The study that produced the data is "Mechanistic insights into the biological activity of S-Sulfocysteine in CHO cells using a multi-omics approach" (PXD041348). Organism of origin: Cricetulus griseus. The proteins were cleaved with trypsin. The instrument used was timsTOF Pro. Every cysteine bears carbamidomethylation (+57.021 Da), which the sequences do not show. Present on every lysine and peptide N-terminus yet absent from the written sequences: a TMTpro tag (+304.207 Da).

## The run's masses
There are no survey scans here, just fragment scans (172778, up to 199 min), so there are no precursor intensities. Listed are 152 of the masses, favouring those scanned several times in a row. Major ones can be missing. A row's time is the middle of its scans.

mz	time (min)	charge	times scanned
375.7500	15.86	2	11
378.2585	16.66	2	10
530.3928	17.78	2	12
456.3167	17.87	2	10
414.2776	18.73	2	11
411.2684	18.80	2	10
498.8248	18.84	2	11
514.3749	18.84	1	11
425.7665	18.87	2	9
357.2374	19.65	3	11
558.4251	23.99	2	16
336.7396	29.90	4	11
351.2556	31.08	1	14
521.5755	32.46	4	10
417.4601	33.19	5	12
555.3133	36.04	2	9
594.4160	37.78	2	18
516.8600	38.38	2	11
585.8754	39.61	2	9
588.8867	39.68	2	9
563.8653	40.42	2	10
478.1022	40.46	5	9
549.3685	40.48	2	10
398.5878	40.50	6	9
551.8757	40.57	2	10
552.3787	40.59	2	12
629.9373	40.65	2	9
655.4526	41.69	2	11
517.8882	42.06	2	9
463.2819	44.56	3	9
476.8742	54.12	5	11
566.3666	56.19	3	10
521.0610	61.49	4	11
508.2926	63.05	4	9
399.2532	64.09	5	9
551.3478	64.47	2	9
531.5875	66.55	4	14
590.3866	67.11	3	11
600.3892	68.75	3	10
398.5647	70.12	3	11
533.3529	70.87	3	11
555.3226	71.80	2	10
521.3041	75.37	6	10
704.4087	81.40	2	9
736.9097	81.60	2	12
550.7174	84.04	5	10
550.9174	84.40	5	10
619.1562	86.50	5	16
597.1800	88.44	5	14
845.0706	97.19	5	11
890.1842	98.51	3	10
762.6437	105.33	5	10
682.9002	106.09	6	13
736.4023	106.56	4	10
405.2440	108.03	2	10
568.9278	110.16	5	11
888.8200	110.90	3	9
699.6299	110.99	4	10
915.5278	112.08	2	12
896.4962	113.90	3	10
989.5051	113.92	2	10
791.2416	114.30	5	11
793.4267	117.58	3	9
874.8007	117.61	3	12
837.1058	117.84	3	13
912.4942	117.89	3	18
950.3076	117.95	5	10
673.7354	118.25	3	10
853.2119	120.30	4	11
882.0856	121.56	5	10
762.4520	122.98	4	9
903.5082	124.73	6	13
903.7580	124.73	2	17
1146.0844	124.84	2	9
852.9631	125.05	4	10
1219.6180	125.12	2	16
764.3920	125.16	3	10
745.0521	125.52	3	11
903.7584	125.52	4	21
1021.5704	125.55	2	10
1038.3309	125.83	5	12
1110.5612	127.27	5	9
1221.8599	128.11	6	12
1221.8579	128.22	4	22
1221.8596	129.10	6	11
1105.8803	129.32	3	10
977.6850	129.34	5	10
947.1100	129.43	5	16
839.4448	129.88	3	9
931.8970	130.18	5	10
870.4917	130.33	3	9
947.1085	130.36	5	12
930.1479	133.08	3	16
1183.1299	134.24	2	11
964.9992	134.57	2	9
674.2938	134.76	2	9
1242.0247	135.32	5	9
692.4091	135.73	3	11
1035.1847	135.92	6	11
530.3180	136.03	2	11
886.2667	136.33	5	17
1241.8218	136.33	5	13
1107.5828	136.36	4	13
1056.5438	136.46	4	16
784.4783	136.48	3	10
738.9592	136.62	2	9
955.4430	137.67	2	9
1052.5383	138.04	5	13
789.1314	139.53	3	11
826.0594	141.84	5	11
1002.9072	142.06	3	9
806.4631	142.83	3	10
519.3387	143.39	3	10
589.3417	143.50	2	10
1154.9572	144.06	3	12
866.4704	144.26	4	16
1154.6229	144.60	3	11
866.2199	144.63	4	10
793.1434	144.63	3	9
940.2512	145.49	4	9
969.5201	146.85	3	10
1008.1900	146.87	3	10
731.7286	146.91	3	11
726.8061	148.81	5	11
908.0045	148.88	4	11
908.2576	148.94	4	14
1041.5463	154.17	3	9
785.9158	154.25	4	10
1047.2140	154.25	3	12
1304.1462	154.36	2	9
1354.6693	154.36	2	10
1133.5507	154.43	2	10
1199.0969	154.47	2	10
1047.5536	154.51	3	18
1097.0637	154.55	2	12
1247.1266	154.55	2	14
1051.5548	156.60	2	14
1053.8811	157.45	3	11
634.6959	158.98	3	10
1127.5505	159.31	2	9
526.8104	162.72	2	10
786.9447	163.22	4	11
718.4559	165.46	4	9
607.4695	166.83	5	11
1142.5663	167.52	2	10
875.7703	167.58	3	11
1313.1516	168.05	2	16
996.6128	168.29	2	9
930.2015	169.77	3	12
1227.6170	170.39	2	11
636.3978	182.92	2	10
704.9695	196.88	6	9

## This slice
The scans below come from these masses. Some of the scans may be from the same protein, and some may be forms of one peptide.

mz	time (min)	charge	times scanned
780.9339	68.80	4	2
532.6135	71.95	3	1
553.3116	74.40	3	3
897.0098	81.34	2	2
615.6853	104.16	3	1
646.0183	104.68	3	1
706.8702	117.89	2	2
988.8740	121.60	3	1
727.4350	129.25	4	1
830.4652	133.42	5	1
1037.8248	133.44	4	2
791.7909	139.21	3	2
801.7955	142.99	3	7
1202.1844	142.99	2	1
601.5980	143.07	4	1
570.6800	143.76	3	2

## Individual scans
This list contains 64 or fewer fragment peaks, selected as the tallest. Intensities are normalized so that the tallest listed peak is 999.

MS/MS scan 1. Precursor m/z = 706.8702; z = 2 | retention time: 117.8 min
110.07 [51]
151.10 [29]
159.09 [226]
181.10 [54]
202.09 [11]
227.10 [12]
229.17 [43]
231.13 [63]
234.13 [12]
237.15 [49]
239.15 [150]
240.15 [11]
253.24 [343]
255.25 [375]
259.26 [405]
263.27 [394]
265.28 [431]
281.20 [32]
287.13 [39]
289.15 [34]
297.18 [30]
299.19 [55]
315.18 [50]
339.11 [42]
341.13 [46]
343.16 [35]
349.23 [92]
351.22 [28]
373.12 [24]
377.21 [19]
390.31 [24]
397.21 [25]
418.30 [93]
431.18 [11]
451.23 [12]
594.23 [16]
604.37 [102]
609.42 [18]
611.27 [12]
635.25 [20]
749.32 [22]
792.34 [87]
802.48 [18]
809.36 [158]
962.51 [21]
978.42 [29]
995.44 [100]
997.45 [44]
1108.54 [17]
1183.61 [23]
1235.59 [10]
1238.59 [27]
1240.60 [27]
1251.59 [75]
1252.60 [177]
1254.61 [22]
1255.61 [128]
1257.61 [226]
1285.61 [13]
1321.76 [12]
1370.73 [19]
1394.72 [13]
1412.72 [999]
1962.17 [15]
Suggested sequence: LWPTCFER
Match confidence: 95%
Competing matches: none close
Matched peaks: 159.09 immonium W; 287.13 y2-NH3; 390.31 a1; 418.30 b1; 451.23 y3; 594.23 y4-NH3; 604.37 b2; 611.27 y4; 792.34 y6-NH3; 802.48 b4; 809.36 y6; 962.51 b5; 978.42 y7-NH3; 995.44 y7; 1412.72 precursor

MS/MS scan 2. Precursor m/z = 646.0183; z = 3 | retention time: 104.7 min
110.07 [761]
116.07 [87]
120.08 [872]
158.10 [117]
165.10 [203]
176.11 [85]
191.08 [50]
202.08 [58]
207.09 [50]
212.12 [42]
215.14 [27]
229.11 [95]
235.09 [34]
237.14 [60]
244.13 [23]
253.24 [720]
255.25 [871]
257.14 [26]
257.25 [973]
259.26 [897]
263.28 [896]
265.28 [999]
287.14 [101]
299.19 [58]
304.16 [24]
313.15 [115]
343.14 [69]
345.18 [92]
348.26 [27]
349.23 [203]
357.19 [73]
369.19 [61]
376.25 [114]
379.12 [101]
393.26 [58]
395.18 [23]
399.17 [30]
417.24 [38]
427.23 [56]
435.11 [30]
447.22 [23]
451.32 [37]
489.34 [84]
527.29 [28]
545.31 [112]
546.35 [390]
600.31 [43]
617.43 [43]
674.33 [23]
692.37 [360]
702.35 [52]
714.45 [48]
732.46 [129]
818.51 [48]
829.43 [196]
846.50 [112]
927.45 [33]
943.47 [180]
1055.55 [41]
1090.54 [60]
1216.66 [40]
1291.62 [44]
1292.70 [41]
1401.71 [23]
Suggested sequence: ALGVSNFNHFQIER
Match confidence: 99%
Competing matches: none close
Matched peaks: 110.07 immonium H; 120.08 immonium F; 244.13 internal GVS; 304.16 y2; 348.26 a1; 376.25 b1; 399.17 internal FNH; 417.24 y3; 489.34 b2; 527.29 y4-H2O; 545.31 y4; 546.35 b3; 692.37 y5; 714.45 b5-H2O; 732.46 b5; 818.51 a6; 829.43 y6; 846.50 b6; 943.47 y7; 1090.54 y8; 1291.62 y10

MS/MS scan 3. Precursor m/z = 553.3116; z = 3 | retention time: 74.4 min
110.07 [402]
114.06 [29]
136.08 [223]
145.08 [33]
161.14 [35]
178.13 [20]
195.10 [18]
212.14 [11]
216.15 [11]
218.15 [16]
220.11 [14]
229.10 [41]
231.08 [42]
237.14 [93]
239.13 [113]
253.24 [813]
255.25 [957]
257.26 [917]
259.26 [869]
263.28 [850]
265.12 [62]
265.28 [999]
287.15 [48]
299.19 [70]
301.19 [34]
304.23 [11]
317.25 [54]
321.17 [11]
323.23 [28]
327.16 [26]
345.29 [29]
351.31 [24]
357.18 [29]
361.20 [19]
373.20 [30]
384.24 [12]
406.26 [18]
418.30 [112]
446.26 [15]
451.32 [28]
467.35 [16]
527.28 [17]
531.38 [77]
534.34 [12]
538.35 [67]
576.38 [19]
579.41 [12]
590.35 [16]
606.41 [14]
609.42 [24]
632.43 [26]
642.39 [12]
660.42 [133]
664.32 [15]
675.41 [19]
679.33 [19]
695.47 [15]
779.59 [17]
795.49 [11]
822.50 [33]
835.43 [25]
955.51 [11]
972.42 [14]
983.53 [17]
Suggested sequence: LIEYCHSK
Match confidence: 90%
Competing matches: none close
Matched peaks: 110.07 immonium H; 136.08 immonium Y; 418.30 b1; 451.32 y1; 531.38 b2; 538.35 y2; 632.43 a3; 660.42 b3; 675.41 y3; 835.43 y4

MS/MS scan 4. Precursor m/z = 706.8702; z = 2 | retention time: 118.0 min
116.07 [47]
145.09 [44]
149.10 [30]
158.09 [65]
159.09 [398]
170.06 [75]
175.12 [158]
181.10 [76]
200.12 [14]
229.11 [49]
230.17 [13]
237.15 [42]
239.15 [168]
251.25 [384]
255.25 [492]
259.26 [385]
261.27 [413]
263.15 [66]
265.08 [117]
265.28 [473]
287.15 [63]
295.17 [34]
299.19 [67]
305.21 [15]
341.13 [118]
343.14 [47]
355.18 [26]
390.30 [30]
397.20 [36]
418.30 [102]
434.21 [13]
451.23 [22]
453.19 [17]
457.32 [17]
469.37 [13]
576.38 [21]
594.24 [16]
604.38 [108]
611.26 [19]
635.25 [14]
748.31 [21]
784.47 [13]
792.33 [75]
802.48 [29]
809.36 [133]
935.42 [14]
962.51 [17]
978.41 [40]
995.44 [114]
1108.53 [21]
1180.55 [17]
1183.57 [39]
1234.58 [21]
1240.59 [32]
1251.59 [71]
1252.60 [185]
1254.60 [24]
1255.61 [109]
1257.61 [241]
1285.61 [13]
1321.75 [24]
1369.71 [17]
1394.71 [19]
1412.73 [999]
The same precursor as scan 1 and at about the same time. Recurring here: that scan's b1, b2, b4, b5, y3, y4, y6 and y7.
Suggested sequence: LWPTCFER
Match confidence: 98%
Competing matches: none close
Matched peaks: 158.09 y1-NH3; 159.09 immonium W; 175.12 y1; 305.21 cleaved tag; 390.30 a1; 418.30 b1; 451.23 y3; 576.38 a2; 594.24 y4-NH3; 604.38 b2; 611.26 y4; 635.25 internal PTCFE; 784.47 b4-H2O; 792.33 y6-NH3; 802.48 b4; 809.36 y6; 962.51 b5; 978.41 y7-NH3; 995.44 y7; 1412.73 precursor

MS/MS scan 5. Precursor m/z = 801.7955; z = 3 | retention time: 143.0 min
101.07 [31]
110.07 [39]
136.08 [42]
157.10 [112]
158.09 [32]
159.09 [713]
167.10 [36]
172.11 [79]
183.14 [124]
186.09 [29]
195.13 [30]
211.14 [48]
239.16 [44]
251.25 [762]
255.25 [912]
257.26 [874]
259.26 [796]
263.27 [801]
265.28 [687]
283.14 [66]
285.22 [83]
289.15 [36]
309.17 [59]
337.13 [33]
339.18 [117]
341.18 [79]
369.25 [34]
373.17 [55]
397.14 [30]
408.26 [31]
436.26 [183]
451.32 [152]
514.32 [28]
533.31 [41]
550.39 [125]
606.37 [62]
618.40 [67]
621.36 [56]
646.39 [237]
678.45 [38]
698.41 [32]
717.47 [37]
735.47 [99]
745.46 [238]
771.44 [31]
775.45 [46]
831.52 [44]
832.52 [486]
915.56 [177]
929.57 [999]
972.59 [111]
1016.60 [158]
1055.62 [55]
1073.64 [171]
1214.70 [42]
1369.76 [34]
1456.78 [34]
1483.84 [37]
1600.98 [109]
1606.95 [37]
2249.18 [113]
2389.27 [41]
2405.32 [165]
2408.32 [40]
Suggested sequence: MPIVGLGTWQSPPGQVK
Match confidence: 99%
Competing matches: none close
Matched peaks: 159.09 immonium W; 283.14 internal PGQ; 408.26 a1; 436.26 b1; 451.32 y1; 533.31 b2; 550.39 y2; 618.40 a3; 646.39 b3; 678.45 y3; 735.47 y4; 745.46 b4; 832.52 y5; 915.56 b6; 929.57 y6; 972.59 b7; 1016.60 y7; 1055.62 b8-H2O; 1073.64 b8; 1369.76 b10-H2O; 1456.78 b11-H2O

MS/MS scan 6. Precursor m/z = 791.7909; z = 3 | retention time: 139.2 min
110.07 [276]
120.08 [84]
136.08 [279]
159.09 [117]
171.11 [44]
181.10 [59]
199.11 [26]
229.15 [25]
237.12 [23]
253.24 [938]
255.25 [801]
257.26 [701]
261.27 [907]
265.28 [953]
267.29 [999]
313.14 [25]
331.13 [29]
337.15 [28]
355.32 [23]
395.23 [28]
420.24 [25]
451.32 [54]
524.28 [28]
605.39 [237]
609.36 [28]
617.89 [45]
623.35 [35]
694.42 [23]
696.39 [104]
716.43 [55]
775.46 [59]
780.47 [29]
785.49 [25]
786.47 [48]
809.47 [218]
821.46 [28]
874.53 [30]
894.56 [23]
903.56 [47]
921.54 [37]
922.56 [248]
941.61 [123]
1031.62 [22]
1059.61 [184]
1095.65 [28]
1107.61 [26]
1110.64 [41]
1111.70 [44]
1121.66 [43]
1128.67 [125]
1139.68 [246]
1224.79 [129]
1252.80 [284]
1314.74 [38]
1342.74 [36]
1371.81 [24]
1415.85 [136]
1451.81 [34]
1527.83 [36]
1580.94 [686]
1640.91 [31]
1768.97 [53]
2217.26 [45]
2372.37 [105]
Suggested sequence: DLYLIHWPQGLQPGK
Match confidence: 99%
Competing matches: none close
Matched peaks: 110.07 immonium H; 136.08 immonium Y; 159.09 immonium W; 420.24 b1; 451.32 y1; 524.28 internal PQGLQ; 605.39 y3; 623.35 b7^2; 696.39 b3; 716.43 y4-NH3; 809.47 b4; 894.56 a5; 903.56 y6; 922.56 b5; 1031.62 y7; 1059.61 b6; 1128.67 y8; 1314.74 y9; 1342.74 b8; 1451.81 y10; 1527.83 b10; 1640.91 b11; 1768.97 b12

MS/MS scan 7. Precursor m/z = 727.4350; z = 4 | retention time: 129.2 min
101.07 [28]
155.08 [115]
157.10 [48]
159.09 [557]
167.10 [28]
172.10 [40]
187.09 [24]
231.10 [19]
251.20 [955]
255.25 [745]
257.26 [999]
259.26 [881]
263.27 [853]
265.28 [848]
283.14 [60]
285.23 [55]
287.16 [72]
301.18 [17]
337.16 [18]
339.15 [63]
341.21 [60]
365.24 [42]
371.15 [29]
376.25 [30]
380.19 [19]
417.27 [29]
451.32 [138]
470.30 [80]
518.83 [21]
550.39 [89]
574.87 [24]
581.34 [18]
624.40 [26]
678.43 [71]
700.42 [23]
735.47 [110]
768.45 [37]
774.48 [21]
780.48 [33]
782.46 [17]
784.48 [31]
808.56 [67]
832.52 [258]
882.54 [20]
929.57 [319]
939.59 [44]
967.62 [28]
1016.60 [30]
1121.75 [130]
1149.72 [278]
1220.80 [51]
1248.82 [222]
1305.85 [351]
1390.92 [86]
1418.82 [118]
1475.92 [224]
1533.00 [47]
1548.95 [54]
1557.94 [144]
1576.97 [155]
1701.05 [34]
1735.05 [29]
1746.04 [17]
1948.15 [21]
Compared with scan 5, the neutral mass is about 503.35 Da heavier. The peaks in common include that scan's y1, y2, y4, y5, y6 and y7. Moved by the same mass: that scan's b1 to 939.59 (b3 here), b3 to 1149.72 (b5 here), b7 to 1475.92 (b9 here), b8 to 1576.97 (b10 here).
Suggested sequence: AKMPIVGLGTWQSPPGQVK
Match confidence: 99%
Competing matches: none close
Matched peaks: 159.09 immonium W; 283.14 internal PGQ; 376.25 b1; 380.19 internal PPGQ; 451.32 y1; 470.30 b3^2; 518.83 b4^2; 550.39 y2; 735.47 y4; 780.48 b10-NH3^2; 808.56 b2; 832.52 y5; 929.57 y6; 939.59 b3; 1016.60 y7; 1149.72 b5; 1475.92 b9; 1576.97 b10; 1746.04 b11-NH3

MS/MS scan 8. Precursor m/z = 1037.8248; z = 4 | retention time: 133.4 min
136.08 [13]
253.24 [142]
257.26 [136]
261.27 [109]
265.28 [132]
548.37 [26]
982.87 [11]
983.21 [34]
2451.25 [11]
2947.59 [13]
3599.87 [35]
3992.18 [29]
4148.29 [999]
Suggested sequence: GITVTAYSPLGSPNRPWAKPEDPSLLEDPK
Match confidence: 60%
Competing matches: none close
Matched peaks: 136.08 immonium Y; 548.37 y2; 982.87 b22^3; 983.21 b22^3 M+1; 4148.29 precursor

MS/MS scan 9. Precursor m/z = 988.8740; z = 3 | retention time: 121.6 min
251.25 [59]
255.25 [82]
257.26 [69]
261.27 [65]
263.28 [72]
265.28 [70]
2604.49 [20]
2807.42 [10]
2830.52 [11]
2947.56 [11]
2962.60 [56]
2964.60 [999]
Suggested sequence: GITVTAYSPLGSPNRPWAKPED
Match confidence: 60%
Competing matches: none close
Matched peaks: 2964.60 precursor

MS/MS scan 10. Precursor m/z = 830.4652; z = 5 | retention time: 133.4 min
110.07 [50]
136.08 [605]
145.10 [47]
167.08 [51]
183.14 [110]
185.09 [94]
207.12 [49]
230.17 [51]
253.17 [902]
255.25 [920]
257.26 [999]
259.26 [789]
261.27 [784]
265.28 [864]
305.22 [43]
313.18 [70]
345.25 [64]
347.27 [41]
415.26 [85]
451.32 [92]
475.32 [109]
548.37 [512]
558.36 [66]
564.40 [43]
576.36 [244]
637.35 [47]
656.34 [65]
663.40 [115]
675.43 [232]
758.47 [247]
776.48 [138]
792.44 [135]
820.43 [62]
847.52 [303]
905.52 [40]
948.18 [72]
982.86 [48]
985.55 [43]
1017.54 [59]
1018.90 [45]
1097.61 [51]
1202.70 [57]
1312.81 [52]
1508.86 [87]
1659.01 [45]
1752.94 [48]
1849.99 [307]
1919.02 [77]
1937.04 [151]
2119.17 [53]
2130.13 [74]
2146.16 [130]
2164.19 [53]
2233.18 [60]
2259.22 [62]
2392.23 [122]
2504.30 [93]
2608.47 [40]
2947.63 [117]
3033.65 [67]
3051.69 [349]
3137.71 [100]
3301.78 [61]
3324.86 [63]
Suggested sequence: GITVTAYSPLGSPNRPWAKPEDPSLLEDPK
Match confidence: 90%
Competing matches: none close
Matched peaks: 136.08 immonium Y; 451.32 y1; 475.32 b2; 548.37 y2; 558.36 b3-H2O; 576.36 b3; 663.40 y3; 675.43 b4; 758.47 b5-H2O; 776.48 b5; 792.44 y4; 847.52 b6; 905.52 y5; 982.86 b22^3; 985.55 y21^3; 1097.61 b8; 1202.70 y8; 3033.65 y22-H2O; 3051.69 y22; 3301.78 y24

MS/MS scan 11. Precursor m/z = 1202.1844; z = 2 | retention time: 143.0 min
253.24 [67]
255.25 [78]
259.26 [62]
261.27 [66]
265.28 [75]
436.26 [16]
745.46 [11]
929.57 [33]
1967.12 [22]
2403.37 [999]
Same neutral mass as scan 5, at another charge and at about the same time. Shared peaks include scan 5's b1, b4 and y6.
Suggested sequence: MPIVGLGTWQSPPGQVK
Match confidence: 60%
Competing matches: none close
Matched peaks: 436.26 b1; 745.46 b4; 929.57 y6; 2403.37 precursor

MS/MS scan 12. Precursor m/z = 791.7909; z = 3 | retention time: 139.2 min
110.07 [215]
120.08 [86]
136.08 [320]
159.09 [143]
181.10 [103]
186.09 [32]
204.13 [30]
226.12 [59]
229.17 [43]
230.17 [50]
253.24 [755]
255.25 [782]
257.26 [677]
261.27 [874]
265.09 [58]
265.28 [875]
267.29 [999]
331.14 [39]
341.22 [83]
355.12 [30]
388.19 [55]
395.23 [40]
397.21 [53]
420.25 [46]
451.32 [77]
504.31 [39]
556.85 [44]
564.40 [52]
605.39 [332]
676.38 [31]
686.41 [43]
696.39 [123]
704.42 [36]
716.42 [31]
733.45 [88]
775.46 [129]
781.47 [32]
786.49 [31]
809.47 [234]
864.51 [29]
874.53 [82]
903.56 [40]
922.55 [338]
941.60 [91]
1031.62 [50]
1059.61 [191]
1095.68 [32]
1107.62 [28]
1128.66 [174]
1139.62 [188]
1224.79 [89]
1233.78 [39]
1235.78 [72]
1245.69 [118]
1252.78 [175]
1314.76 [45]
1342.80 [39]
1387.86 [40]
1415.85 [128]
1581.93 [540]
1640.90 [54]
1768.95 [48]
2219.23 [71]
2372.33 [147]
Same precursor as scan 6 and at about the same time. Shared peaks include that scan's b11, b12, y1, y3, y6, y7, y8 and y9.
Suggested sequence: DLYLIHWPQGLQPGK
Match confidence: 99%
Competing matches: none close
Matched peaks: 110.07 immonium H; 136.08 immonium Y; 159.09 immonium W; 420.25 b1; 451.32 y1; 605.39 y3; 696.39 b3; 716.42 y4-NH3; 733.45 y4; 781.47 a4; 809.47 b4; 903.56 y6; 922.55 b5; 1031.62 y7; 1059.61 b6; 1128.66 y8; 1245.69 b7; 1314.76 y9; 1640.90 b11; 1768.95 b12

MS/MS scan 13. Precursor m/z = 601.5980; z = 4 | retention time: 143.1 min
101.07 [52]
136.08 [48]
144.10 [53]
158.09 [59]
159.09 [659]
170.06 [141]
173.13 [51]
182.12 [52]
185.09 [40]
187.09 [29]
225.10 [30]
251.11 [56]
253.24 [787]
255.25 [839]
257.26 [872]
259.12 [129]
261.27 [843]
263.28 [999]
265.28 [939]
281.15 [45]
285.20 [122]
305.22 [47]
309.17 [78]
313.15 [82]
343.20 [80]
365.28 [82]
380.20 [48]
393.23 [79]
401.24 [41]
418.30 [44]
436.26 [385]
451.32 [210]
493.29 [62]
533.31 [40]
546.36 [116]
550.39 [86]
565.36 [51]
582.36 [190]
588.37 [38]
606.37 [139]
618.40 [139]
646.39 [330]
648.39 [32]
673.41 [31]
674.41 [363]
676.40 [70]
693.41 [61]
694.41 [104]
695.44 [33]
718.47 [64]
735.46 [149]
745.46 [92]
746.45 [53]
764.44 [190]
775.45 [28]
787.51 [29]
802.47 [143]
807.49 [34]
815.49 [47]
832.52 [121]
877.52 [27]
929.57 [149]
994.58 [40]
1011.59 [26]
Same neutral mass as scan 5, at another charge and at about the same time. Recurring here: scan 5's b2, b3, b4, y1, y2, y4, y5 and y6.
Suggested sequence: MPIVGLGTWQSPPGQVK
Match confidence: 99%
Competing matches: none close
Matched peaks: 101.07 immonium Q; 159.09 immonium W; 313.15 internal QSP; 436.26 b1; 451.32 y1; 533.31 b2; 550.39 y2; 618.40 a3; 646.39 b3; 735.46 y4; 745.46 b4; 802.47 b5; 815.49 y5-NH3; 832.52 y5; 929.57 y6
Apparently also in the isolation window: TSLSALTQLMK (3+, m/z 601.03): 493.29 b2; 582.36 y2; 606.37 b3; 693.41 b4; 695.44 y3; 764.44 b5

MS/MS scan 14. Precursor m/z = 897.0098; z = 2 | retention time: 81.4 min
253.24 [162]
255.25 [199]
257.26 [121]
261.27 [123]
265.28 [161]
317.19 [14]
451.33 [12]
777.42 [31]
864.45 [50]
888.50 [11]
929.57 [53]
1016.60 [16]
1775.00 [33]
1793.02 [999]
Relative to scan 5, this peptide measures about 610.36 Da lighter. The peaks in common include scan 5's y1, y6 and y7.
Suggested sequence: GTWQSPPGQVK
Match confidence: 90%
Competing matches: none close
Matched peaks: 451.33 y1; 777.42 b4; 864.45 b5; 888.50 precursor-NH3^2; 929.57 y6; 1016.60 y7; 1793.02 precursor

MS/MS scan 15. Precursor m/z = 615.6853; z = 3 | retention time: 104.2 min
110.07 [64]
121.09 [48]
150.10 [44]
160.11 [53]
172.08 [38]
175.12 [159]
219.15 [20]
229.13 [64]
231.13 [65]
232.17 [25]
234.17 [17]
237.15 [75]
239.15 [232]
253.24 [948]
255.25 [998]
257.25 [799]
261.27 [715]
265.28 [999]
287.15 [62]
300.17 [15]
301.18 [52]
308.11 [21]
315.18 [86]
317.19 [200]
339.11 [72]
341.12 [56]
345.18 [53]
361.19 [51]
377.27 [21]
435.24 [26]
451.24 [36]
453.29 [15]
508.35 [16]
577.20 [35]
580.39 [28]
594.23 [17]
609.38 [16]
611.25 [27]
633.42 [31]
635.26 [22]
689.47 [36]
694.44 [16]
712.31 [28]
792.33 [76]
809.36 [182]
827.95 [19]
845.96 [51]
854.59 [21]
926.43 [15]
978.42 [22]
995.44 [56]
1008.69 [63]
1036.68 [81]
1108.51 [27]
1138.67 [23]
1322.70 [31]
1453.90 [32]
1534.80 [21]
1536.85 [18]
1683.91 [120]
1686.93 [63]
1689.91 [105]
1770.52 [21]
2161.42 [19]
Against scan 1, this peptide measures about 432.31 Da heavier. Shared peaks include that scan's y6 and y7. Moved by the same mass: that scan's b2 to 1036.68 (b3 here).
Suggested sequence: KLWPTCFER
Match confidence: 90%
Competing matches: none close
Matched peaks: 175.12 y1; 594.23 y4-NH3; 609.38 b5-NH3^2; 611.25 y4; 712.31 y5; 792.33 y6-NH3; 809.36 y6; 978.42 y7-NH3; 995.44 y7; 1008.69 a3; 1036.68 b3; 1108.51 y8

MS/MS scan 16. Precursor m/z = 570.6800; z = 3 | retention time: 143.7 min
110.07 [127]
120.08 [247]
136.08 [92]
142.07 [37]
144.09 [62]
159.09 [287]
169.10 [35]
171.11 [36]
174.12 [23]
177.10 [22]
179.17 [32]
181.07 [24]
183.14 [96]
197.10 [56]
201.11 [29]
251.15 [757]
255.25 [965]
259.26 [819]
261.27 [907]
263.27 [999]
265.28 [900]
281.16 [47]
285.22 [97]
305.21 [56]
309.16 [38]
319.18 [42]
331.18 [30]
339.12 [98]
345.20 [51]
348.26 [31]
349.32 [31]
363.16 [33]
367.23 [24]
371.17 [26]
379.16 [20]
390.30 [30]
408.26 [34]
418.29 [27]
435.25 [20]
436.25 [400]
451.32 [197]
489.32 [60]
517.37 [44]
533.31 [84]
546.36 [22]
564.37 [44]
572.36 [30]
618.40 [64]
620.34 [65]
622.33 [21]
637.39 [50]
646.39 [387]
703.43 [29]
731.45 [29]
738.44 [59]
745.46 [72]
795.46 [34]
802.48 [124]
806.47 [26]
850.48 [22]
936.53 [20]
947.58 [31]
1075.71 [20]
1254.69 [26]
Suggested sequence: MPIVGLGTWK
Match confidence: 99%
Competing matches: none close
Matched peaks: 305.21 cleaved tag; 436.25 b1; 451.32 y1; 533.31 b2; 637.39 y2; 646.39 b3; 738.44 y3; 745.46 b4; 795.46 y4; 802.48 b5

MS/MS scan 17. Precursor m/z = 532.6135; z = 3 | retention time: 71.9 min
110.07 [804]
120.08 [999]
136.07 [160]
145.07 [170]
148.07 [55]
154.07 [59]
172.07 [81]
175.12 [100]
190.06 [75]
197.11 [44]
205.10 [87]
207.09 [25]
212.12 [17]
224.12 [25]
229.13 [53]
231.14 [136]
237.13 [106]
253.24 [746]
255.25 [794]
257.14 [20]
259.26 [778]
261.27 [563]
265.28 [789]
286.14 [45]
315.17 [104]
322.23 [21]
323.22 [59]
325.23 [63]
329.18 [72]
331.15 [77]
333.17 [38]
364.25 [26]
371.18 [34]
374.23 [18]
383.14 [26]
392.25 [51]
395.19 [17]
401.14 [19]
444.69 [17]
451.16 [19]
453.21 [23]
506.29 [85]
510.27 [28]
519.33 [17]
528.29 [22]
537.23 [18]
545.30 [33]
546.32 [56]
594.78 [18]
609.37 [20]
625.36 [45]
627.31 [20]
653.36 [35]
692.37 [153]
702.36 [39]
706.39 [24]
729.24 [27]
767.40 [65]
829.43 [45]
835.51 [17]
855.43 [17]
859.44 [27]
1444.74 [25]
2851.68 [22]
Relative to scan 2, the neutral mass is about 340.21 Da lighter. The peaks in common include scan 2's y4, y5 and y6. Moved by the same mass: that scan's b6 to 506.29 (b2 here).
Suggested sequence: SNFNHFQIER
Match confidence: 80%
Competing matches: none close
Matched peaks: 110.07 immonium H; 120.08 immonium F; 364.25 a1; 392.25 b1; 506.29 b2; 528.29 y4-NH3; 545.30 y4; 625.36 a3; 653.36 b3; 692.37 y5; 702.36 b9-H2O^2; 767.40 b4; 829.43 y6

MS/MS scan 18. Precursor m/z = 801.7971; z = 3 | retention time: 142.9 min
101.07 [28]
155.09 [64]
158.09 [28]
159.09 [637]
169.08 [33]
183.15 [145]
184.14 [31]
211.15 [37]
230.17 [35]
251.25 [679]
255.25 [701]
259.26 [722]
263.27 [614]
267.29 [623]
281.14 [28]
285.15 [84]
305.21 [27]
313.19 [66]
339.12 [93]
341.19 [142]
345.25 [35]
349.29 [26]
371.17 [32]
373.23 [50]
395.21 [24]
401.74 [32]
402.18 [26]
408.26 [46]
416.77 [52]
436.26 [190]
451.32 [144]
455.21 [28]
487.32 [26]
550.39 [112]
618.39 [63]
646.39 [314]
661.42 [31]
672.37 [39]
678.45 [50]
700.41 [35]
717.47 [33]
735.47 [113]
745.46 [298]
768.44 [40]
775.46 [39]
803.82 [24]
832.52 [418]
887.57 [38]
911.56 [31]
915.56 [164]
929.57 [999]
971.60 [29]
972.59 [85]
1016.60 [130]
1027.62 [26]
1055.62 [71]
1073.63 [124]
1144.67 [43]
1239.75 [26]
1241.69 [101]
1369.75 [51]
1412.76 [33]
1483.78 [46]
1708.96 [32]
Same precursor as scan 5 and at about the same time. Shared peaks include that scan's b8, y1, y2, y3, y4, y5, y6 and y7.
Suggested sequence: MPIVGLGTWQSPPGQVK
Match confidence: 99%
Competing matches: none close
Matched peaks: 101.07 immonium Q; 159.09 immonium W; 183.15 internal PI-CO; 211.15 internal PI; 402.18 internal WQS; 408.26 a1; 416.77 y5^2; 436.26 b1; 451.32 y1; 550.39 y2; 618.39 a3; 646.39 b3; 661.42 y3-NH3; 678.45 y3; 717.47 a4; 735.47 y4; 745.46 b4; 832.52 y5; 887.57 a6; 915.56 b6; 929.57 y6; 972.59 b7; 1016.60 y7; 1055.62 b8-H2O; 1073.63 b8; 1144.67 y8; 1241.69 b9-H2O; 1369.75 b10-H2O

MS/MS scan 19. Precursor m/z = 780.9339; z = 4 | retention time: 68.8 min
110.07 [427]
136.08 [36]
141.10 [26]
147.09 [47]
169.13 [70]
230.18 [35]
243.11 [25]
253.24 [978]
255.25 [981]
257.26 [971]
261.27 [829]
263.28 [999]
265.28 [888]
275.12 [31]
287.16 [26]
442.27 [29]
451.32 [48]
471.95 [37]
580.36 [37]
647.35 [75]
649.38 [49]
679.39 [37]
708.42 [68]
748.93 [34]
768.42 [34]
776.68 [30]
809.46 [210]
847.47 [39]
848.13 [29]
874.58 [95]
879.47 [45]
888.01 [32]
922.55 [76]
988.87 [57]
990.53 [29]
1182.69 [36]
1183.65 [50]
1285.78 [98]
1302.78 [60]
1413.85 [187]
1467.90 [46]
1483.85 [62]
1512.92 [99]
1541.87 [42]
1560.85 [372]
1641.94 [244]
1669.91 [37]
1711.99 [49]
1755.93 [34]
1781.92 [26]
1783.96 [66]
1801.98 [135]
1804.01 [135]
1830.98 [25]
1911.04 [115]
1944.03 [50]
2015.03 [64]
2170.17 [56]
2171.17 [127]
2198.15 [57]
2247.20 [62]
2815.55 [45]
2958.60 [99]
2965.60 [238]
Suggested sequence: HKPVTNQVECHPYLTQEK
Match confidence: 99%
Competing matches: none close
Matched peaks: 110.07 immonium H; 136.08 immonium Y; 442.27 b1; 451.32 y1; 471.95 b7^3; 580.36 y2; 708.42 y3; 776.68 precursor-NH3^4; 809.46 y4; 874.58 b2; 922.55 y5; 1182.69 y7; 1285.78 b6; 1413.85 b7; 1512.92 b8; 1560.85 precursor^2; 1641.94 b9; 1783.96 b10-H2O; 1801.98 b10

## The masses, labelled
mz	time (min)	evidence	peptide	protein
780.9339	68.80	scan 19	HKPVTNQVECHPYLTQEK	AKR1B8
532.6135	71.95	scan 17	SNFNHFQIER (uncertain)	AKR1B8, if the peptide is right
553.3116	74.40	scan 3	LIEYCHSK	AKR1B8
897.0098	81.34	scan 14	GTWQSPPGQVK	AKR1B8
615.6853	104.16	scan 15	KLWPTCFER	AKR1B8
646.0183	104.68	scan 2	ALGVSNFNHFQIER	AKR1B8
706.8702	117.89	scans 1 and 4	LWPTCFER	AKR1B8
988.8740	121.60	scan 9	GITVTAYSPLGSPNRPWAKPED (uncertain)	AKR1B8, if the peptide is right
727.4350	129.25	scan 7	AKMPIVGLGTWQSPPGQVK	AKR1B8
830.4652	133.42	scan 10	GITVTAYSPLGSPNRPWAKPEDPSLLEDPK	AKR1B8
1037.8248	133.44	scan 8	GITVTAYSPLGSPNRPWAKPEDPSLLEDPK (uncertain)	AKR1B8, if the peptide is right
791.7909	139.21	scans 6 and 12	DLYLIHWPQGLQPGK	AKR1B8
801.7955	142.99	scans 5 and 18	MPIVGLGTWQSPPGQVK	AKR1B8
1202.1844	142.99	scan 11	MPIVGLGTWQSPPGQVK (uncertain)	AKR1B8, if the peptide is right
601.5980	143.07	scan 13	MPIVGLGTWQSPPGQVK	AKR1B8
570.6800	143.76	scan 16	MPIVGLGTWK	a variant or close relative of AKR1B8

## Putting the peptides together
- Scans 1, 2, 3, 4, 5, 6, 7, 10, 12, 13, 14, 15, 16, 18 and 19: 11 peptides of Aldose reductase-related protein 2 (AKR1B8, O08782) or of its close relatives. Scans 8, 9, 11 and 17 may belong here too.